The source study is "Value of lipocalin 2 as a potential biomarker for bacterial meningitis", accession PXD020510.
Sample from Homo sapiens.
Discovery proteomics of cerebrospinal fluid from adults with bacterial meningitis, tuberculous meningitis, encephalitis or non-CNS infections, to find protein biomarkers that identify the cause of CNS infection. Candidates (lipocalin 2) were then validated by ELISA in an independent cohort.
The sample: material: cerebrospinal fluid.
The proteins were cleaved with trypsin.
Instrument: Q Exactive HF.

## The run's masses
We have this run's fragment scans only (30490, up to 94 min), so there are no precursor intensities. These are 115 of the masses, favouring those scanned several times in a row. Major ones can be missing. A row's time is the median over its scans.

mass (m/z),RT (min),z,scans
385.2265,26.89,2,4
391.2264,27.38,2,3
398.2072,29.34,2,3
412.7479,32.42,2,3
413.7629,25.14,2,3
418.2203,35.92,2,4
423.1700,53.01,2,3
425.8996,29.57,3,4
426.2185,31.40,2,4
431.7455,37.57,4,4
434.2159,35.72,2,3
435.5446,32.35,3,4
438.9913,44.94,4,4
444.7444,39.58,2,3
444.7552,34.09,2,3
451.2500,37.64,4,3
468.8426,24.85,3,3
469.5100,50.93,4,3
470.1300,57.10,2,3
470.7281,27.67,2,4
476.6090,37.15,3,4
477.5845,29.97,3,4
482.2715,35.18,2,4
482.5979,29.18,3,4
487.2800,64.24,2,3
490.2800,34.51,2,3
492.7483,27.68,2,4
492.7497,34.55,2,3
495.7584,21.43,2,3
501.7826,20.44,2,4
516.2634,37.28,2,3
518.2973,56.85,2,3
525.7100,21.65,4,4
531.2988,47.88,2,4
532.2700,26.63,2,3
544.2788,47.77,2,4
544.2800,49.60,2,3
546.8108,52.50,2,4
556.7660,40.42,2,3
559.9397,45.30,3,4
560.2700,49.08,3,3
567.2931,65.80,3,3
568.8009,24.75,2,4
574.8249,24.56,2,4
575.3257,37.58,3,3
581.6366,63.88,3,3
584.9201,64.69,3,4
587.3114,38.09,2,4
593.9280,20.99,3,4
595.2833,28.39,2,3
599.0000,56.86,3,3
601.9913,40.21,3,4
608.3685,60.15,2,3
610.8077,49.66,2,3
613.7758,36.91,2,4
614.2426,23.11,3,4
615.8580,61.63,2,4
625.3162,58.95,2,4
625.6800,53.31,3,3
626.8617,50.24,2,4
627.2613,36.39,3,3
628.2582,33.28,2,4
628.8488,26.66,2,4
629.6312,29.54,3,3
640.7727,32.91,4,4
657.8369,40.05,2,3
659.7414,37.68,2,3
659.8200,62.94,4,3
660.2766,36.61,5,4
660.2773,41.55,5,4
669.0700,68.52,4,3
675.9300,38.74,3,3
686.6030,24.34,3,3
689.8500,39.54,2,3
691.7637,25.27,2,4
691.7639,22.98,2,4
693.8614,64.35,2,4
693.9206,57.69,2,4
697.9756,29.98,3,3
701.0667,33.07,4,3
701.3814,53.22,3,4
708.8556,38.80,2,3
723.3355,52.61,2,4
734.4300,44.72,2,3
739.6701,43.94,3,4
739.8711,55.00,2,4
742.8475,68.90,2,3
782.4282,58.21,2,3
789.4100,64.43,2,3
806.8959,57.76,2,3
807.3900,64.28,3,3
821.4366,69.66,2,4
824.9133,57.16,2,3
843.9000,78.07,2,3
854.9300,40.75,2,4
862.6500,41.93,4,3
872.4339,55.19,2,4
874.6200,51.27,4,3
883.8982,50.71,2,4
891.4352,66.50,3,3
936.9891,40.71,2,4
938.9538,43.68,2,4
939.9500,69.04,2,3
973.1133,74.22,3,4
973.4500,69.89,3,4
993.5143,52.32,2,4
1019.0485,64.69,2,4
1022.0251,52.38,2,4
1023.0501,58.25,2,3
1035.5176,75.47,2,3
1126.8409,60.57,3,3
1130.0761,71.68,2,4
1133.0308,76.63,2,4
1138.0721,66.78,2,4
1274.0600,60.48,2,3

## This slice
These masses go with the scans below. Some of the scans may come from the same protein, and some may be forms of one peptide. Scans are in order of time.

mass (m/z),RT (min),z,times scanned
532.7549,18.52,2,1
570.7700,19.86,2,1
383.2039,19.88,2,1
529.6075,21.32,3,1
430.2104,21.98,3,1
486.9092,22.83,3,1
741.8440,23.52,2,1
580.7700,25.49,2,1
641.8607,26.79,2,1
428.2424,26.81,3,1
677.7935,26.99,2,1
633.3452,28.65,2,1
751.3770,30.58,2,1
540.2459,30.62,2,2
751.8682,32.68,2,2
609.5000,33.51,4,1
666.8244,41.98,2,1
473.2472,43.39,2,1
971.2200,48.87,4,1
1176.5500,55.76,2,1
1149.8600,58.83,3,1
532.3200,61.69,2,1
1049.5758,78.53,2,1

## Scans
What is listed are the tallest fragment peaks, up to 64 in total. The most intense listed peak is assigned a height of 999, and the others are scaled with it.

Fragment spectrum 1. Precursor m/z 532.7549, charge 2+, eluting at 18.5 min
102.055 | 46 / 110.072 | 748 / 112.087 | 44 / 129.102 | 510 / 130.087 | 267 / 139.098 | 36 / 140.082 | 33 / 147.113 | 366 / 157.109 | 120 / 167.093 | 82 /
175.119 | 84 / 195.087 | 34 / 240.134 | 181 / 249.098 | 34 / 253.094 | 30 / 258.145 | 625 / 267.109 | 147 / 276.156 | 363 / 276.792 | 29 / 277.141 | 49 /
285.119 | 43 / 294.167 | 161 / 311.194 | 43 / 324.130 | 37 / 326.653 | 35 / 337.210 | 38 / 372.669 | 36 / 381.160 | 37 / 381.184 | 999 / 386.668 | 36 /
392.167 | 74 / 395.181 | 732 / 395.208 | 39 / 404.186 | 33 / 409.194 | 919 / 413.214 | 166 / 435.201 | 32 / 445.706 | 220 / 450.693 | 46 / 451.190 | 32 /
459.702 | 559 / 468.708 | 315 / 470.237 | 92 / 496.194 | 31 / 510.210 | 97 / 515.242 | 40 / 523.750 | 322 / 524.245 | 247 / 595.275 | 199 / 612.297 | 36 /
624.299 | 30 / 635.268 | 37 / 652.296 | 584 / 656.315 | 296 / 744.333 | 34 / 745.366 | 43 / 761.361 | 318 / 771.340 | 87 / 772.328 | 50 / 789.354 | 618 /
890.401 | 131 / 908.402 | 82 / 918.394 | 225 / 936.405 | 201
Candidate: RHDWGHEK
Chance of being right: 99%
Protein: Kininogen-1 (KNG1, P01042)
Peak identities:
mz,ion
102.055,Imm-E
110.072,Imm-H
112.087,Imm-R-NH3
129.102,y1-H2O
130.087,y1-NH3
147.113,y1
167.093,int GH-CO
195.087,int GH
249.098,int HE-H2O
253.094,int HD
258.145,y2-H2O
267.109,int HE
276.156,y2
277.141,b2-NH3
294.167,b2
324.130,int GHE
326.653,b5++
386.668,b6-NH3++
392.167,b3-NH3
395.181,b6++
395.208,y3-H2O
409.194,b3
413.214,y3
450.693,b7-H2O++
451.190,b7-NH3++
459.702,b7++
470.237,y4
496.194,int HDWG
510.210,int WGHE
523.750,p-H2O++
524.245,p-NH3++
595.275,b4
624.299,a5
635.268,b5-NH3
652.296,b5
656.315,y5
761.361,a6
771.340,y6
772.328,b6-NH3
789.354,b6
890.401,a7
908.402,y7
918.394,b7

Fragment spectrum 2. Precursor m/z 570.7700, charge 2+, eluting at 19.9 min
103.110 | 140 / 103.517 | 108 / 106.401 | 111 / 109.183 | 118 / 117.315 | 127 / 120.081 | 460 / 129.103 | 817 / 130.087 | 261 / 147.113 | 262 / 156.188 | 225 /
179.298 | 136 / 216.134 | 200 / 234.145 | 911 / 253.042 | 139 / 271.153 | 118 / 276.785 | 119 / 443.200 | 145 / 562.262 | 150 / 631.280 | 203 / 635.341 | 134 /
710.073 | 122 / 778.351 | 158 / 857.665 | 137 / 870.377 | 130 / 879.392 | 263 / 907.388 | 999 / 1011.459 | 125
Candidate: NRGDSTFESK
Chance of being right: 99%
Protein: Fibrinogen alpha chain (FGA, P02671)
Peak identities:
mz,ion
120.081,Imm-F
129.103,y1-H2O
130.087,y1-NH3
147.113,y1
216.134,y2-H2O
234.145,y2
271.153,b2
443.200,b4
631.280,b6
778.351,b7
870.377,y8
879.392,a8
907.388,b8

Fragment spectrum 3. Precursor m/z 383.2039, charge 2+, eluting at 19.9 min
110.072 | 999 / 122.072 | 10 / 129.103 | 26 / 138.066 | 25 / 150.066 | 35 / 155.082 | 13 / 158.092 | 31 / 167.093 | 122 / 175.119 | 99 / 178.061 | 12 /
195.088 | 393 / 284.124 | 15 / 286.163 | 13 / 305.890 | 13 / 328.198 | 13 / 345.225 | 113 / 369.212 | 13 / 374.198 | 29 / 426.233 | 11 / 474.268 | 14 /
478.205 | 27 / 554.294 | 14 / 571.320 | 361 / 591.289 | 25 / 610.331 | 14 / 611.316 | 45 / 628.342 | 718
Candidate: HGPEGLR
Chance of being right: 99%
Protein: Alpha-2-macroglobulin (A2M, P01023)
Peak identities:
mz,ion
110.072,Imm-H
155.082,int GP
158.092,y1-NH3
167.093,a2
175.119,y1
195.088,b2
284.124,int GPE
286.163,y5++
328.198,y3-NH3
345.225,y3
374.198,p-H2O++
474.268,y4
478.205,b5
554.294,y5-NH3
571.320,y5
591.289,b6
610.331,y6-H2O
611.316,y6-NH3
628.342,y6

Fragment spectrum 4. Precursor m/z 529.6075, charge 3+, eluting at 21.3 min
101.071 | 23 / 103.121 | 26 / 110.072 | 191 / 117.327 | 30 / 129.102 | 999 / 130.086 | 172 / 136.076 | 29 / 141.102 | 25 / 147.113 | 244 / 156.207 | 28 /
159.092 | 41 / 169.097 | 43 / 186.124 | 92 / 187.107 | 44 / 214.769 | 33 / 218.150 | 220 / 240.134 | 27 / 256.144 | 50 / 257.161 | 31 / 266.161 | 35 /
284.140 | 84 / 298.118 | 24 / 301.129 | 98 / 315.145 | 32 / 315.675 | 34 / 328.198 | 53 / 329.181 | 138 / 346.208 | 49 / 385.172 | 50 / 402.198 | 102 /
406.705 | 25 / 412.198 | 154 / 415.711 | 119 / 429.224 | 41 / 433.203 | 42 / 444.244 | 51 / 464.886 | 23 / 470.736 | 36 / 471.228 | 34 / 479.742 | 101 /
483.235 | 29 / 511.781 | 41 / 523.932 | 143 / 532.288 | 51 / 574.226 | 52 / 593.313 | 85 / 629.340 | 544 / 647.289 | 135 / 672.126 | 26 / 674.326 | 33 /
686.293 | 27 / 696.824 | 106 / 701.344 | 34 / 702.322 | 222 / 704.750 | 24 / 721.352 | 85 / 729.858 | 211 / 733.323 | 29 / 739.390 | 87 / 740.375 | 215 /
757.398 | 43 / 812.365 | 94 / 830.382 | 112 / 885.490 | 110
Candidate: KGTDYHKQPWQAK
Chance of being right: 99%
Protein: Complement factor B (CFB, P00751)
Peak identities:
mz,ion
101.071,Imm-Q
110.072,Imm-H
129.102,y1-H2O
130.086,y1-NH3
136.076,Imm-Y
147.113,y1
159.092,Imm-W
169.097,b2-NH3
186.124,b2
218.150,y2
256.144,int PW-CO
257.161,int KQ
266.161,int HK
284.140,int PW
301.129,int YH
315.145,int WQ
328.198,y3-H2O
329.181,y3-NH3
346.208,y3
385.172,b4-NH3
402.198,b4
406.705,b7-H2O++
412.198,int QPW
415.711,b7++
429.224,int YHK
470.736,b8-H2O++
471.228,b8-NH3++
479.742,b8++
483.235,int PWQA
511.781,y8++
523.932,p-NH3+++
532.288,y4
593.313,y9++
629.340,y5
674.326,a6
701.344,y11++
702.322,b6
721.352,y12-NH3++
729.858,y12++
740.375,y6-NH3
757.398,y6
885.490,y7

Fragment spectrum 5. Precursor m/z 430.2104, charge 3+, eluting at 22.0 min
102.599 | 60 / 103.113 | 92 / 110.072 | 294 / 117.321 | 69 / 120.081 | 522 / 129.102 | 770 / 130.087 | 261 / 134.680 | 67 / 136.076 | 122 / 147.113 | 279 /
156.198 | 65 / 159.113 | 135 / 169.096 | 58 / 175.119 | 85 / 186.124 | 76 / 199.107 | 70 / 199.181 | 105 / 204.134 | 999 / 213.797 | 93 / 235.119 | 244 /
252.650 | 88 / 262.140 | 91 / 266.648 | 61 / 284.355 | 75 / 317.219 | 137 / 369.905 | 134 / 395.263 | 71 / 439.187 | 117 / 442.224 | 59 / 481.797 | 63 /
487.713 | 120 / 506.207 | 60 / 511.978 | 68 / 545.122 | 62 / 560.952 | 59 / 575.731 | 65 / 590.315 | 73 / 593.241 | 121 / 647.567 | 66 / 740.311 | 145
Candidate: KSVPHFSDEDK
Chance of being right: 99%
Protein: Neuroendocrine protein 7B2 (SCG5, P05408)
Peak identities:
mz,ion
110.072,Imm-H
120.081,Imm-F
129.102,y1-H2O
130.087,y1-NH3
147.113,y1
199.107,b2-NH3
262.140,y2
266.648,b5-NH3++
439.187,y7++
487.713,y8++
506.207,y4
593.241,y5
740.311,y6

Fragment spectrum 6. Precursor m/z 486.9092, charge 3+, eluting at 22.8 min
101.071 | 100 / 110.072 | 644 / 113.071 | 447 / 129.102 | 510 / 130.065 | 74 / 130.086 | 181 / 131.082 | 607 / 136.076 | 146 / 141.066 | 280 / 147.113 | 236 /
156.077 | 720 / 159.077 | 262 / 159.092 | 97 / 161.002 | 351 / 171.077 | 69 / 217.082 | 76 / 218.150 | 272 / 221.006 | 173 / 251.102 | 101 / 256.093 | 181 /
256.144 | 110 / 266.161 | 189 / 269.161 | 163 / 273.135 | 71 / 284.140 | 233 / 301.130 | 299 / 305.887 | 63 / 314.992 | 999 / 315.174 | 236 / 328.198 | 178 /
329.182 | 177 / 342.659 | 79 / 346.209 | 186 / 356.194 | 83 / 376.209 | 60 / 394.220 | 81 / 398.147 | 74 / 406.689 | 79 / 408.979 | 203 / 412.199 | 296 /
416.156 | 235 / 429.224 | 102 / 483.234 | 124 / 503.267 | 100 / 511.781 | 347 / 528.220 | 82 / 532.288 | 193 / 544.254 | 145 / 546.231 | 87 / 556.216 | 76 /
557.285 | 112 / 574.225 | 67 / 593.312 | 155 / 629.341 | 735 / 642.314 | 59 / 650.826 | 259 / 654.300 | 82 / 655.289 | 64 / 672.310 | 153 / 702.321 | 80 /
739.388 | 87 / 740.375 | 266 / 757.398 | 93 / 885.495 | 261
Compared with scan 4, the neutral mass is about 128.09 Da lighter. Shared peaks include scan 4's y2, y3, y4, y5, y6, y7, y8++ and y9++. Moved by the same mass: scan 4's b6 to 574.225 (b5 here).
Candidate: GTDYHKQPWQAK
Chance of being right: 99%
Protein: Complement factor B (CFB, P00751)
Peak identities:
mz,ion
101.071,Imm-Q
110.072,Imm-H
129.102,y1-H2O
130.086,y1-NH3
131.082,a2
136.076,Imm-Y
141.066,b2-H2O
147.113,y1
159.077,b2
159.092,Imm-W
217.082,int TD
218.150,y2
256.093,b3-H2O
256.144,int PW-CO
266.161,int HK
273.135,int YH-CO
284.140,int PW
301.130,int YH
315.174,y5++
328.198,y3-H2O
329.182,y3-NH3
342.659,b6-H2O++
346.209,y3
394.220,int HKQ
406.689,b7-H2O++
412.199,int QPW
416.156,int DYH
429.224,int YHK
483.234,int PWQA
503.267,y8-NH3++
511.781,y8++
532.288,y4
544.254,int DYHK
546.231,a5
556.216,b5-H2O
557.285,int YHKQ
574.225,b5
593.312,y9++
629.341,y5
642.314,y10-NH3++
650.826,y10++
702.321,b6
740.375,y6-NH3
757.398,y6
885.495,y7

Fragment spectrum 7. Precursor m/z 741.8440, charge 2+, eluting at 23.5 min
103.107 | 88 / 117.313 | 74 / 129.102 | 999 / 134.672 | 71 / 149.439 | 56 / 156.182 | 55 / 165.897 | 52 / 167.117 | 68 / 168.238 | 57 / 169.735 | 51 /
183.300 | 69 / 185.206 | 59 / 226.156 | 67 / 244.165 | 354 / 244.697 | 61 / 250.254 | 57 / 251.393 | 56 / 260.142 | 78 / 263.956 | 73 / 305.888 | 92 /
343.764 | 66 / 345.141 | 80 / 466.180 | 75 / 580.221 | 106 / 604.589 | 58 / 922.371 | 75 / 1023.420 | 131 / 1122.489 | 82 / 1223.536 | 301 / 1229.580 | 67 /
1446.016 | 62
Candidate: KMTVTDQVNC[+119.0041]PK
Chance of being right: 40%
Protein: Apolipoprotein D (APOD, P05090), if the peptide is right
Peak identities:
mz,ion
129.102,y1-H2O
226.156,y2-H2O
244.165,y2
260.142,b2
345.141,int TDQ
466.180,y3
580.221,y4
922.371,y7
1023.420,y8
1122.489,y9
1223.536,y10

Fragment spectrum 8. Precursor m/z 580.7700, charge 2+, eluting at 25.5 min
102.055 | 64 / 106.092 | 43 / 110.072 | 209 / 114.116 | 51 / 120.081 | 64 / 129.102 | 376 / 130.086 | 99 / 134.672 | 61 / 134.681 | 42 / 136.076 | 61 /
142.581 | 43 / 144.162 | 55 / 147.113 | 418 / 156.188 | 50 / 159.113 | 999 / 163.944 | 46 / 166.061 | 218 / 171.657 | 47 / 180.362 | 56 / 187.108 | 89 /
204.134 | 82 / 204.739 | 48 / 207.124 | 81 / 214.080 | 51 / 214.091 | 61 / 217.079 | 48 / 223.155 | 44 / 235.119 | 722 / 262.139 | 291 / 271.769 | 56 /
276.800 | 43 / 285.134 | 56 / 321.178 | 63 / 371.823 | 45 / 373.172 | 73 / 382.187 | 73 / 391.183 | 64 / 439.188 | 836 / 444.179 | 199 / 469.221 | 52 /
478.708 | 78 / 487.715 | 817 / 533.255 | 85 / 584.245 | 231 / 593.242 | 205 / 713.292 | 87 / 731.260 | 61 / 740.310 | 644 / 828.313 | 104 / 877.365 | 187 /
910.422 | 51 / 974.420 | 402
Against scan 5, the neutral mass is about 128.08 Da lighter. Recurring here: scan 5's y1, y2, y5, y6, y7++ and y8++.
Candidate: SVPHFSDEDK
Chance of being right: 90%
Protein: Neuroendocrine protein 7B2 (SCG5, P05408)
Peak identities:
mz,ion
102.055,Imm-E
110.072,Imm-H
120.081,Imm-F
129.102,y1-H2O
130.086,y1-NH3
147.113,y1
159.113,a2
187.108,b2
207.124,int PH-CO
235.119,int PH
262.139,y2
285.134,int HF
373.172,y3-H2O
382.187,int PHF
391.183,y3
439.188,y7++
469.221,int PHFS
478.708,y8-H2O++
487.715,y8++
584.245,int PHFSD
593.242,y5
713.292,int PHFSDE
740.310,y6
877.365,y7
974.420,y8

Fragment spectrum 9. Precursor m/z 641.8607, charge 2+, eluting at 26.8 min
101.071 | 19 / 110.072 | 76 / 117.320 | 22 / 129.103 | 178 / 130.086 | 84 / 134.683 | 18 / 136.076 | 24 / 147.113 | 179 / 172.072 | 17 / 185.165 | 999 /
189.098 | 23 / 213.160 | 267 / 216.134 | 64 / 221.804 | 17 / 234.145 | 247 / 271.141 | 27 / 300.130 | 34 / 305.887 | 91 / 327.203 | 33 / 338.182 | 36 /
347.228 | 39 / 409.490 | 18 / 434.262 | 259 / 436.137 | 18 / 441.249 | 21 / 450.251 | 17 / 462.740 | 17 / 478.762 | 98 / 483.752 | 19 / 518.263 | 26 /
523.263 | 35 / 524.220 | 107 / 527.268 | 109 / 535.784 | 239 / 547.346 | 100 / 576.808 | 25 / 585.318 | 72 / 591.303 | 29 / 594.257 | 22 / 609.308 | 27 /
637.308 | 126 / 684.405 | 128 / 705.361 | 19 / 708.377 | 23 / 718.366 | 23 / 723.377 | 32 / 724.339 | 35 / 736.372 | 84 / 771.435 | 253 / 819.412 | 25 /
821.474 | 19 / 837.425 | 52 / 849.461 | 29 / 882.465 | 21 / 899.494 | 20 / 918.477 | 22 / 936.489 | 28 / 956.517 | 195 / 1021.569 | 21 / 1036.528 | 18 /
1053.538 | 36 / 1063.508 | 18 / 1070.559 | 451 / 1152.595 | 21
Candidate: LVNGQSHISLSK
Chance of being right: 99%
Protein: Complement C4-B (C4B, P0C0L5) (or a close relative)
Peak identities:
mz,ion
101.071,Imm-Q
110.072,Imm-H
129.103,y1-H2O
130.086,y1-NH3
147.113,y1
172.072,int NG
185.165,a2
213.160,b2
216.134,y2-H2O
234.145,y2
271.141,int VNG
300.130,int NGQ
327.203,b3
338.182,int SHI
347.228,y3
434.262,y4
441.249,y8-H2O++
450.251,y8++
478.762,y9++
527.268,y10-NH3++
535.784,y10++
547.346,y5
576.808,y11-NH3++
585.318,y11++
684.405,y6
708.377,a7
718.366,b7-H2O
736.372,b7
771.435,y7
849.461,b8
882.465,y8-NH3
899.494,y8
918.477,b9-H2O
936.489,b9
956.517,y9
1053.538,y10-NH3
1070.559,y10
1152.595,y11-NH3

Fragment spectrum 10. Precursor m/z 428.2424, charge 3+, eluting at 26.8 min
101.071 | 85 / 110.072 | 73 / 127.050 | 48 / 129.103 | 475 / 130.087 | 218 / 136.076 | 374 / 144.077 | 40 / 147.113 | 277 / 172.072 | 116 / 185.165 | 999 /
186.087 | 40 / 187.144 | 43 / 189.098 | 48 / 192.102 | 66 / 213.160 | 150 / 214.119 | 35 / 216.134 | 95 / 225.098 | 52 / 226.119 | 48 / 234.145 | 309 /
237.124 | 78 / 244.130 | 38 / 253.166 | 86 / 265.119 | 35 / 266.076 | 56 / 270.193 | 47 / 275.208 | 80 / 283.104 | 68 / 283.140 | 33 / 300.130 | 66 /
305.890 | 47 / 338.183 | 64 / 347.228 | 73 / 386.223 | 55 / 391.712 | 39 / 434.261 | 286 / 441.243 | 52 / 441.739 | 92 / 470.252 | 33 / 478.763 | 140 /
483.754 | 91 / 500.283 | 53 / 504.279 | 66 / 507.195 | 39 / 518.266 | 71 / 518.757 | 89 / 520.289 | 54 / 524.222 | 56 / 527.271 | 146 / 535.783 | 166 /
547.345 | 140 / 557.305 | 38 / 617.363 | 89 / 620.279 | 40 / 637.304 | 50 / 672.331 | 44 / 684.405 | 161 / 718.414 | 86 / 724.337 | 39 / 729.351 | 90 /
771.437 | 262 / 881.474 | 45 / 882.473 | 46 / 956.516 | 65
The same neutral mass as scan 9, in a different charge state and at about the same time. Shared peaks include that scan's y3, y4, y5, y6, y7, y9, y9++ and y10++.
Candidate: LVNGQSHISLSK
Chance of being right: 99%
Protein: Complement C4-B (C4B, P0C0L5) (or a close relative)
Peak identities:
mz,ion
101.071,Imm-Q
110.072,Imm-H
129.103,y1-H2O
130.087,y1-NH3
144.077,int NG-CO
147.113,y1
172.072,int NG
185.165,a2
186.087,int GQ
213.160,b2
214.119,int VN
216.134,y2-H2O
225.098,int SH
234.145,y2
300.130,int NGQ
338.183,int SHI
347.228,y3
386.223,y7++
434.261,y4
441.243,y8-H2O++
441.739,y8-NH3++
470.252,y9-NH3++
478.763,y9++
527.271,y10-NH3++
535.783,y10++
547.345,y5
684.405,y6
771.437,y7
882.473,y8-NH3
956.516,y9

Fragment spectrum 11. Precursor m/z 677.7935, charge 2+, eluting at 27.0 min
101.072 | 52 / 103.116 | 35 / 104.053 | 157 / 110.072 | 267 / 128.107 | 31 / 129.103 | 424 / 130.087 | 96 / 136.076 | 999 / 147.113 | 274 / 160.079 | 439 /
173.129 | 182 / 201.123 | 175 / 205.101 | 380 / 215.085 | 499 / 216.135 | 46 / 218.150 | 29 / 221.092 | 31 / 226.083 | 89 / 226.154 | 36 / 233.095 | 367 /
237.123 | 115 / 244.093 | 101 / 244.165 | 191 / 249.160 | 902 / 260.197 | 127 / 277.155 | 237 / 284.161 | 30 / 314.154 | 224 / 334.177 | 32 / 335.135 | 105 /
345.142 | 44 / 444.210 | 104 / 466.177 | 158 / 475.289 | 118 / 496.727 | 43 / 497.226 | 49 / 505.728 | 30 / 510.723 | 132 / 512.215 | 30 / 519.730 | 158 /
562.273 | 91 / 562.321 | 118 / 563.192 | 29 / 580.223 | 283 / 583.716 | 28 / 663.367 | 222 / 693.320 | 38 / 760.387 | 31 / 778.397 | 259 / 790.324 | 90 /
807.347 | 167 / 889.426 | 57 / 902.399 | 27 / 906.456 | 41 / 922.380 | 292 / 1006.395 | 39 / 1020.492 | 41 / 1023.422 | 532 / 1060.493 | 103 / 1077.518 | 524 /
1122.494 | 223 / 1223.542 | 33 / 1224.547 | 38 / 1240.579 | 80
Candidate: MTVTDQVNC[+119.0041]PK
Chance of being right: 40%
Protein: Apolipoprotein D (APOD, P05090), if the peptide is right
Peak identities:
mz,ion
101.072,Imm-Q
104.053,Imm-M
129.103,y1-H2O
130.087,y1-NH3
147.113,y1
205.101,a2
215.085,b2-H2O
226.154,y2-H2O
233.095,b2
244.165,y2
314.154,b3-H2O
345.142,int TDQ
444.210,int VTDQ
466.177,y3
512.215,y8++
563.192,y4-NH3
580.223,y4
790.324,y6-NH3
807.347,y6
922.380,y7
1006.395,y8-NH3
1023.422,y8
1122.494,y9
1223.542,y10
1224.547,y10 M+1

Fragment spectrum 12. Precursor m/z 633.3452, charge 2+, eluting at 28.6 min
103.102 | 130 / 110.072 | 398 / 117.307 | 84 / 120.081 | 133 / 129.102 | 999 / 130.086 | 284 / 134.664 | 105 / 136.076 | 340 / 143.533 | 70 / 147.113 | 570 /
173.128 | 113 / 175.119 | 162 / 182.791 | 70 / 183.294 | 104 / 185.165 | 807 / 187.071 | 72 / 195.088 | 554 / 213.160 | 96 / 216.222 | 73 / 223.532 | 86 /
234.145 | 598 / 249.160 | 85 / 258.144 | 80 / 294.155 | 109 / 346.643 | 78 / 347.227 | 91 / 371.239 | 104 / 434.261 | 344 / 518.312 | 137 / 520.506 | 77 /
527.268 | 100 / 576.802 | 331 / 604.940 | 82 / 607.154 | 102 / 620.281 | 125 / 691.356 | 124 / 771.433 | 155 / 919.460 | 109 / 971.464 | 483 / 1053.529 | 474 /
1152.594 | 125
Relative to scan 10, this peptide measures about 17.03 Da lighter. Shared peaks include that scan's b2, y1, y2, y3, y4 and y7. Shifted by that mass, divided by the ion's charge: that scan's y10++ to 527.268.
Candidate: LVN(-17.03)GQSHISLSK
Chance of being right: 60%
Lower-ranked matches: LVNGQ(-17.03)SHISLSK (15%)
Protein: Complement C4-B (C4B, P0C0L5) (or a close relative), if the peptide is right
Peak identities (first sequence):
mz,ion
110.072,Imm-H
129.102,y1-H2O
130.086,y1-NH3
147.113,y1
185.165,a2
213.160,b2
234.145,y2
347.227,y3
434.261,y4
527.268,y10++
576.802,y11++
771.433,y7
919.460,b9
1053.529,y10
1152.594,y11

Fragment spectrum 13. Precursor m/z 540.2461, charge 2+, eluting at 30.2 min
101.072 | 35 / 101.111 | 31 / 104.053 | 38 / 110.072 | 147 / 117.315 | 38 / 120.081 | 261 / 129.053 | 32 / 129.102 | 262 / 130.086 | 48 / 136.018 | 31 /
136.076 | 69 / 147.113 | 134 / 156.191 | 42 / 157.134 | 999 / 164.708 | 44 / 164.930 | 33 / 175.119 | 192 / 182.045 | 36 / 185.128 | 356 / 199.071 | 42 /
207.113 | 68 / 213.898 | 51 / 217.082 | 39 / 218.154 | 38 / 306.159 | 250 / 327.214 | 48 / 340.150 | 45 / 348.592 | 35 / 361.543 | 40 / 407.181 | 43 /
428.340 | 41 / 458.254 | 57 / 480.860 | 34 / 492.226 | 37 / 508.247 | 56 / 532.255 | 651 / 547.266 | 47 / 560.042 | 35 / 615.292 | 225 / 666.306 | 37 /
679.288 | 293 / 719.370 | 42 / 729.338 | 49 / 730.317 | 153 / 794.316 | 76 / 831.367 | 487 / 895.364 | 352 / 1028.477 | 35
Candidate: ALTDM(+15.99)PQ(+0.98)MR
Chance of being right: 98%
Protein: Fibrinogen alpha chain (FGA, P02671)
Peak identities:
mz,ion
104.053,Imm-M
157.134,a2
175.119,y1
185.128,b2
199.071,int TD-H2O
217.082,int TD
306.159,y2
340.150,y5++
508.247,p-CH4SO++
532.255,y4
615.292,y5-CH4SO
679.288,y5
730.317,y6-CH4SO
794.316,y6
831.367,y7-CH4SO
895.364,y7

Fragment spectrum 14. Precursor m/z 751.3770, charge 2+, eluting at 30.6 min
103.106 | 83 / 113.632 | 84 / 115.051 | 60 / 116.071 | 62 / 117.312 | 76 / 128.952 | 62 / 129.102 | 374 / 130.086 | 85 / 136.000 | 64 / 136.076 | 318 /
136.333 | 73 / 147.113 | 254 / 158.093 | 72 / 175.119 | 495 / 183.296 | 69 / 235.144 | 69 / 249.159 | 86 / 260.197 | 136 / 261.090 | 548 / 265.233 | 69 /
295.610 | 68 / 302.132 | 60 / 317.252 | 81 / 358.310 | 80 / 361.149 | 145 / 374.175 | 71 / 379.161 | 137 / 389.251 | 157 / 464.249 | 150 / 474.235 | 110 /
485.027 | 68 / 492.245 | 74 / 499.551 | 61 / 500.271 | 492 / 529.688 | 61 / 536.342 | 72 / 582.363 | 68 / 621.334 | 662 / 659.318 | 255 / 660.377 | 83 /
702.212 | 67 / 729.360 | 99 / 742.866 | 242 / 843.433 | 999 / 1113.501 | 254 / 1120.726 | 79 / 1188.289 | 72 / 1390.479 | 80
Candidate: MELERPGGNEITR
Chance of being right: 99%
Protein: Fibrinogen alpha chain (FGA, P02671)
Peak identities:
mz,ion
115.051,int GG
158.093,y1-NH3
175.119,y1
261.090,b2
374.175,b3
389.251,y3
500.271,y9++
621.334,y11++
659.318,b5
742.866,p-NH3++
843.433,y8
1113.501,b10

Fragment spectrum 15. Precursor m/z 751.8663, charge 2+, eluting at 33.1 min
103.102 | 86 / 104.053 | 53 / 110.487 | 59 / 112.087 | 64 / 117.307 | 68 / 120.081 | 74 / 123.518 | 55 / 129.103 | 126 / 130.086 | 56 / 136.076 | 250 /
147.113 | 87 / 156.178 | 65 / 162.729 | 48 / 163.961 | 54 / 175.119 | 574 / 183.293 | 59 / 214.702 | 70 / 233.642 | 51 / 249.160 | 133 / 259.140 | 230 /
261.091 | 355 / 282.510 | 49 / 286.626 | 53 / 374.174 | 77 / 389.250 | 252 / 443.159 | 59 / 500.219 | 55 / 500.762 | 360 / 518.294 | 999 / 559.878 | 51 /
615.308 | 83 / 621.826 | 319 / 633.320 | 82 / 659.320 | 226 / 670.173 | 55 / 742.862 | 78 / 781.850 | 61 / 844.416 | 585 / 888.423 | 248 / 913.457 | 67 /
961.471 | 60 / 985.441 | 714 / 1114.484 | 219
Against scan 14, the neutral mass is about 0.98 Da heavier. Shared peaks include scan 14's b2, b3, b5, y1 and y3. Moved by the same mass, divided by the ion's charge: that scan's b10 to 1114.484, y8 to 844.416, y9++ to 500.762, y11++ to 621.826.
Candidate: MELERPGGN(+0.98)EITR
Chance of being right: 99%
Protein: Fibrinogen alpha chain (FGA, P02671)
Peak identities:
mz,ion
104.053,Imm-M
112.087,Imm-R-NH3
175.119,y1
259.140,y2-NH3
261.091,b2
374.174,b3
389.250,y3
500.762,y9++
518.294,y4
615.308,y5-H2O
621.826,y11++
633.320,y5
659.320,b5
742.862,p-H2O++
844.416,y8
985.441,b9
1114.484,b10

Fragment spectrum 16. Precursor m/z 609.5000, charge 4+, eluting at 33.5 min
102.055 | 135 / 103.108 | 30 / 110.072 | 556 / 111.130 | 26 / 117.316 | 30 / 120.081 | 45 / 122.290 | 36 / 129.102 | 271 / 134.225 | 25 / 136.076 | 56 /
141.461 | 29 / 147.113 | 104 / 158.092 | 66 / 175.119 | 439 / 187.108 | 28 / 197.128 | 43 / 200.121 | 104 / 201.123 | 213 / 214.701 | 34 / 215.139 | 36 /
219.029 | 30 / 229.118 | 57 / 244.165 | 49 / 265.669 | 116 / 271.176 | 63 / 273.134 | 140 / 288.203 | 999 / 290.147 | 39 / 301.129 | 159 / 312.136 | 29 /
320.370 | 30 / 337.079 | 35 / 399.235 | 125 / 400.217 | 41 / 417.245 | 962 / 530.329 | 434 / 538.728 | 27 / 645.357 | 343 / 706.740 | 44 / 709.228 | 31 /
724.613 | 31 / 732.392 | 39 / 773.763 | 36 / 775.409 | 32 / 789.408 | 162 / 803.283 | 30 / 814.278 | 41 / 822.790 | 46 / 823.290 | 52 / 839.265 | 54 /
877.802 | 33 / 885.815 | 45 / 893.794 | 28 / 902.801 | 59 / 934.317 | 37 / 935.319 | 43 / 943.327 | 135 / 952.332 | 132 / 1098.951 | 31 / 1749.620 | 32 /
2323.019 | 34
Candidate: HYCNHNEDAGVTCSDGSDLELR
Chance of being right: 90%
Protein: Scavenger receptor cysteine-rich type 1 protein M130 (CD163, Q86VB7)
Peak identities:
mz,ion
102.055,Imm-E
110.072,Imm-H
136.076,Imm-Y
158.092,y1-NH3
175.119,y1
200.121,y3-H2O++
201.123,int VT
229.118,int DL
265.669,y4++
271.176,y2-NH3
273.134,a2
288.203,y2
301.129,b2
399.235,y3-H2O
400.217,y3-NH3
417.245,y3
530.329,y4
645.357,y5
732.392,y6
789.408,y7

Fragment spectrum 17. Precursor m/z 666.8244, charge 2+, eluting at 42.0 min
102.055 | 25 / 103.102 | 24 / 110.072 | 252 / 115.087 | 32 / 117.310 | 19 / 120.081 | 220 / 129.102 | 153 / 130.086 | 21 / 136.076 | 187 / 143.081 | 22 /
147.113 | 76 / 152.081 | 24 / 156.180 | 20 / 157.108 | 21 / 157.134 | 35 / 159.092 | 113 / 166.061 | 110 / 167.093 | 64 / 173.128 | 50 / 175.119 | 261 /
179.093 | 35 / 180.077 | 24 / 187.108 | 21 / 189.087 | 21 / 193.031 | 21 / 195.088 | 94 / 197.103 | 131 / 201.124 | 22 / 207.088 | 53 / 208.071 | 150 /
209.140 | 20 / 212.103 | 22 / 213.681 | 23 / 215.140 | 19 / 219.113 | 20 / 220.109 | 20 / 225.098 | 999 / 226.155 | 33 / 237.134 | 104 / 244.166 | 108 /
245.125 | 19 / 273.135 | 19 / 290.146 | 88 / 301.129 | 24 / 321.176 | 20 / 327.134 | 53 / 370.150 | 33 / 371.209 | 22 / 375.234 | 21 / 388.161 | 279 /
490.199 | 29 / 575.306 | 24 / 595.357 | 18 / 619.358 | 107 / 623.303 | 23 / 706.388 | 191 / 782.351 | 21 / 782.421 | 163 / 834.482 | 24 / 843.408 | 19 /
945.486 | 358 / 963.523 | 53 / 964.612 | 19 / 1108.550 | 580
Candidate: SHYYYMILSR
Chance of being right: 99%
Protein: Complement C4-B (C4B, P0C0L5) (or a close relative)
Peak identities:
mz,ion
110.072,Imm-H
136.076,Imm-Y
157.108,y1-H2O
173.128,int LS-CO
175.119,y1
197.103,a2
201.124,int LS
207.088,b2-H2O
225.098,b2
245.125,y2-NH3
273.135,int HY-CO
301.129,int HY
327.134,int YY
370.150,b3-H2O
375.234,y3
388.161,b3
490.199,int YYY
619.358,y5
623.303,y9++
782.421,y6
945.486,y7
1108.550,y8

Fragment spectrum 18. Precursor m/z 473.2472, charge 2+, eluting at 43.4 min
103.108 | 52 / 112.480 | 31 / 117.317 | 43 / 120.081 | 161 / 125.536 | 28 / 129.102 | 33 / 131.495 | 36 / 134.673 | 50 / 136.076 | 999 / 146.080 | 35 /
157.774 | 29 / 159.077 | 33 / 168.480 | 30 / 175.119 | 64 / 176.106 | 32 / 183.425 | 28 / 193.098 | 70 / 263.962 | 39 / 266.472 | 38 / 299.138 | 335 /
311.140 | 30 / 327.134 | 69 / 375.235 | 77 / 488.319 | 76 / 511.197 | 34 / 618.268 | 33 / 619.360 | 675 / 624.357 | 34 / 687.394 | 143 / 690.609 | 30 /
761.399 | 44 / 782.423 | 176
Compared with scan 17, the neutral mass is about 387.15 Da lighter. Recurring here: that scan's y1, y3, y5 and y6.
Candidate: YYMILSR
Chance of being right: 99%
Protein: Complement C4-B (C4B, P0C0L5) (or a close relative)
Peak identities:
mz,ion
136.076,Imm-Y
175.119,y1
299.138,a2
327.134,b2
375.235,y3
488.319,y4
619.360,y5
782.423,y6

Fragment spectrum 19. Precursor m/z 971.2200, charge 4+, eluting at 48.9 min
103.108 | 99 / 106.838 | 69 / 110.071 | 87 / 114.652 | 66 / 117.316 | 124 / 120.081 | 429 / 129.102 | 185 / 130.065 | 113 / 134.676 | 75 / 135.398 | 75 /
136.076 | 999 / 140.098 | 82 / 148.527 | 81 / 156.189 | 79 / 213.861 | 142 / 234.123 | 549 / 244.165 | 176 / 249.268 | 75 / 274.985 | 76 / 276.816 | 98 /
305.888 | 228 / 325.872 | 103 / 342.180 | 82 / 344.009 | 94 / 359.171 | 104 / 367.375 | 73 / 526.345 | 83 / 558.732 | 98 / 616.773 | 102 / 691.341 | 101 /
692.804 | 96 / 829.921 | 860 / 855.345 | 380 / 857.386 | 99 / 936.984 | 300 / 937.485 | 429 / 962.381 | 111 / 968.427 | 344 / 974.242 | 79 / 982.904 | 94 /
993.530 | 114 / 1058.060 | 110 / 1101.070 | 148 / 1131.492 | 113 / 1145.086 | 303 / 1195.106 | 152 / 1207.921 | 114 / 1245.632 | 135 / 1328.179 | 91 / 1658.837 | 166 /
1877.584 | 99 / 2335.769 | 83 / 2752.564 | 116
Candidate: NFPPSQDASGDLYTTSSQLTLP[+15.9949]ATQCLAGKSVTCHVK
Chance of being right: 25%
Lower-ranked matches: NFPPSQDASGDLYTTSSQLTLPATQCLAGKSVTCH[+15.9949]VK (10%)
Protein: Immunoglobulin heavy constant alpha 1 (IGHA1, P01876), if the peptide is right
Peak identities (first sequence):
mz,ion
110.071,Imm-H
120.081,Imm-F
129.102,y1-H2O
136.076,Imm-Y
234.123,a2
342.180,int FPP
359.171,b3
829.921,y16++
857.386,b8
936.984,y18++
937.485,y18++ M+1
993.530,y19++
1101.070,y21++
1195.106,y23++
1245.632,y12
1658.837,y16

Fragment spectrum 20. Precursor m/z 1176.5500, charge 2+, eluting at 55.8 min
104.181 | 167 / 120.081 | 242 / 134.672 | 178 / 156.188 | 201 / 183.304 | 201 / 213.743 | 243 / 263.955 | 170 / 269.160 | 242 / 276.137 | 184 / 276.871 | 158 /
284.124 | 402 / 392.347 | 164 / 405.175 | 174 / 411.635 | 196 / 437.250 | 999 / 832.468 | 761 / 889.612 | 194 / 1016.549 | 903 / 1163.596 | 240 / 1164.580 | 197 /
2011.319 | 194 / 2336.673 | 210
Candidate: AGFEWNEDGAGTTPSPGLQPAHL
Chance of being right: 90%
Protein: Pigment epithelium-derived factor (SERPINF1, P36955)
Peak identities:
mz,ion
120.081,Imm-F
269.160,y2
276.137,b3
405.175,b4
437.250,y4
832.468,y8
1016.549,y10

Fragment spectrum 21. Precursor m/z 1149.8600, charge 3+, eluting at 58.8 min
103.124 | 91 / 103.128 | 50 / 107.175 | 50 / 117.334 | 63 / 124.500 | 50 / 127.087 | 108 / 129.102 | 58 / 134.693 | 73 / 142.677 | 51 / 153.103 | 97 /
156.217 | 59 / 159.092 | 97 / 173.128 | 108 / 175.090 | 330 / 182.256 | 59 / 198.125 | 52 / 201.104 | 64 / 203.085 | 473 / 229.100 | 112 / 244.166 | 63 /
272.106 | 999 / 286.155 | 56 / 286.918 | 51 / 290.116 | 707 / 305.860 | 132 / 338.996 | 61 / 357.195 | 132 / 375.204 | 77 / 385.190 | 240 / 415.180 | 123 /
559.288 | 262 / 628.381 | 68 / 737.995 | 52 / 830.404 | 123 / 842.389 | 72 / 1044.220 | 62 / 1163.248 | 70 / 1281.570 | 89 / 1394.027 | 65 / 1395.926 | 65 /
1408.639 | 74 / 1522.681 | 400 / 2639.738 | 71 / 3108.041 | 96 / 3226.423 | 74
Candidate: AMSIPM[+15.9949]WVDNVQCPKGPDTLWQCPSSPWEK as its M+1 isotope
Chance of being right: 10%
Lower-ranked matches: AMSIPMWVDNVQCPKGPDTLW[+15.9949]QCPSSPWEK as its M+1 isotope (10%); AMSIPMW[+15.9949]VDNVQCPKGPDTLWQCPSSPWEK as its M+1 isotope (10%); AMSIPMWVDNVQCPKGP[+15.9949]DTLWQCPSSPWEK as its M+1 isotope (10%)
Protein: Scavenger receptor cysteine-rich type 1 protein M130 (CD163, Q86VB7), if the peptide is right
Peak identities (first sequence):
mz,ion
129.102,y1-H2O
159.092,Imm-W
175.090,a2
203.085,b2
272.106,b3-H2O
286.155,int WV
290.116,b3
385.190,b4-H2O
559.288,y4
830.404,y7
1522.681,y26++

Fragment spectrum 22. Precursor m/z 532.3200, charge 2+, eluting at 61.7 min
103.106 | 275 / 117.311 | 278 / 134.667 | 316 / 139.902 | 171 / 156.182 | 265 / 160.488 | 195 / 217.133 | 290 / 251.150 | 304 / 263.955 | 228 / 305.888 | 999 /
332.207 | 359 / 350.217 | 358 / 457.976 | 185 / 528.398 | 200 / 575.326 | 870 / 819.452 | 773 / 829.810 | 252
Candidate: HLVPGAPFLL
Chance of being right: 85%
Protein: Complement C4-B (C4B, P0C0L5) (or a close relative)
Peak identities:
mz,ion
251.150,b2
332.207,b3-H2O
350.217,b3
575.326,b6
819.452,b8

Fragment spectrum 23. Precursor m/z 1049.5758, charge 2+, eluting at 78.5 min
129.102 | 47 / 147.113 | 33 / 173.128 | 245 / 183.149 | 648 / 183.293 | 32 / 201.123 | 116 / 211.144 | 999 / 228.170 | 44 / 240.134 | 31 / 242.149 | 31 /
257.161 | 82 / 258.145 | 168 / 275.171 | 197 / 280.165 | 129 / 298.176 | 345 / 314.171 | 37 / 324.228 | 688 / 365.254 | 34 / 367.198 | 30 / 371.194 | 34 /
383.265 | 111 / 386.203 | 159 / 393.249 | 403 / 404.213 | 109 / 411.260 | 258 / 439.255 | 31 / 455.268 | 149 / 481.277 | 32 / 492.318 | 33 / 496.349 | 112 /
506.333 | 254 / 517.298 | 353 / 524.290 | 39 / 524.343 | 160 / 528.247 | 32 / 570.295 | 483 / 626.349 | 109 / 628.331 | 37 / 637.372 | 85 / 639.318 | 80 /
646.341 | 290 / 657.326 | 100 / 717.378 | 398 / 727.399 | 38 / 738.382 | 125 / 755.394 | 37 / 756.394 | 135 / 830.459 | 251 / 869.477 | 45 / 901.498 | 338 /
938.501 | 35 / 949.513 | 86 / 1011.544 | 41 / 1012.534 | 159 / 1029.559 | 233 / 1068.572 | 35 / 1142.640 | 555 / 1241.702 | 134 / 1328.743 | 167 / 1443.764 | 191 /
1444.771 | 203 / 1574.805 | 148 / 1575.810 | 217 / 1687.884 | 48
Candidate: SLPLLMDSVIQALAELEQK
Chance of being right: 99%
Protein: N-acetylmuramoyl-L-alanine amidase (PGLYRP2, Q96PD5)
Peak identities:
mz,ion
129.102,y1-H2O
147.113,y1
173.128,a2
183.149,int LP-CO
201.123,b2
211.144,int LP
242.149,int IQ
257.161,y2-H2O
258.145,y2-NH3
275.171,y2
280.165,b3-H2O
298.176,b3
314.171,int LAE
324.228,int LPL
371.194,int LEQ
383.265,a4
386.203,y3-H2O
393.249,b4-H2O
404.213,y3
411.260,b4
455.268,int PLLM
496.349,a5
506.333,b5-H2O
517.298,y4
524.343,b5
570.295,int PLLMD
628.331,y5-H2O
637.372,b6-H2O
646.341,y5
657.326,int PLLMDS
717.378,y6
830.459,y7
901.498,y8
938.501,b9-H2O
949.513,y17++
1011.544,y9-H2O
1012.534,y9-NH3
1029.559,y9
1142.640,y10
1241.702,y11
1328.743,y12
1443.764,y13
1444.771,y13 M+1
1574.805,y14
1575.810,y14 M+1
1687.884,y15

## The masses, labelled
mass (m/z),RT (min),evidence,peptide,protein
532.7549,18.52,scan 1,RHDWGHEK,KNG1
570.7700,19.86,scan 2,NRGDSTFESK,FGA
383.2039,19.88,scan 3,HGPEGLR,A2M
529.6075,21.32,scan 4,KGTDYHKQPWQAK,CFB
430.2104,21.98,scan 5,KSVPHFSDEDK,SCG5
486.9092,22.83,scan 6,GTDYHKQPWQAK,CFB
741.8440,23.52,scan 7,KMTVTDQVNC[+119.0041]PK (only a guess),"APOD, if the peptide is right"
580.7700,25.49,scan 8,SVPHFSDEDK,SCG5
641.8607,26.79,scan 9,LVNGQSHISLSK,C4B (or a close relative)
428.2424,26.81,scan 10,LVNGQSHISLSK,C4B (or a close relative)
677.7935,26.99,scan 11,MTVTDQVNC[+119.0041]PK (only a guess),"APOD, if the peptide is right"
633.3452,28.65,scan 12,LVN(-17.03)GQSHISLSK (uncertain),"C4B (or a close relative), if the peptide is right"
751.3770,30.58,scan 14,MELERPGGNEITR,FGA
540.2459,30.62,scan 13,ALTDM(+15.99)PQ(+0.98)MR,FGA
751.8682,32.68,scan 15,MELERPGGN(+0.98)EITR,FGA
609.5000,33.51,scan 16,HYCNHNEDAGVTCSDGSDLELR,CD163
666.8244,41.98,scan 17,SHYYYMILSR,C4B (or a close relative)
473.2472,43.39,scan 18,YYMILSR,C4B (or a close relative)
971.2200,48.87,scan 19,NFPPSQDASGDLYTTSSQLTLP[+15.9949]ATQCLAGKSVTCHVK (only a guess),"IGHA1, if the peptide is right"
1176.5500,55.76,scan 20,AGFEWNEDGAGTTPSPGLQPAHL,SERPINF1
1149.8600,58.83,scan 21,AMSIPM[+15.9949]WVDNVQCPKGPDTLWQCPSSPWEK as its M+1 isotope (only a guess),"CD163, if the peptide is right"
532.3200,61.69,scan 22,HLVPGAPFLL,C4B (or a close relative)
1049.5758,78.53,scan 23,SLPLLMDSVIQALAELEQK,PGLYRP2

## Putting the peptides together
- Scans 2, 13, 14 and 15: 3 peptides of Fibrinogen alpha chain (FGA, P02671). These scans cover residues 250-271 and 590-599 of its 866 residues.
- Scans 4 and 6: 2 peptides of Complement factor B (CFB, P00751). These scans cover residues 486-498 of its 764 residues.
- Scans 5 and 8: 2 peptides of Neuroendocrine protein 7B2 (SCG5, P05408). These scans cover residues 199-209 of its 212 residues.
- Scans 9, 10, 17, 18 and 22: 4 peptides of Complement C4-B (C4B, P0C0L5). These scans cover residues 305-316, 377-386 and 503-512 of its 1744 residues. Each could also come from a close relative. Scan 12 may belong here too.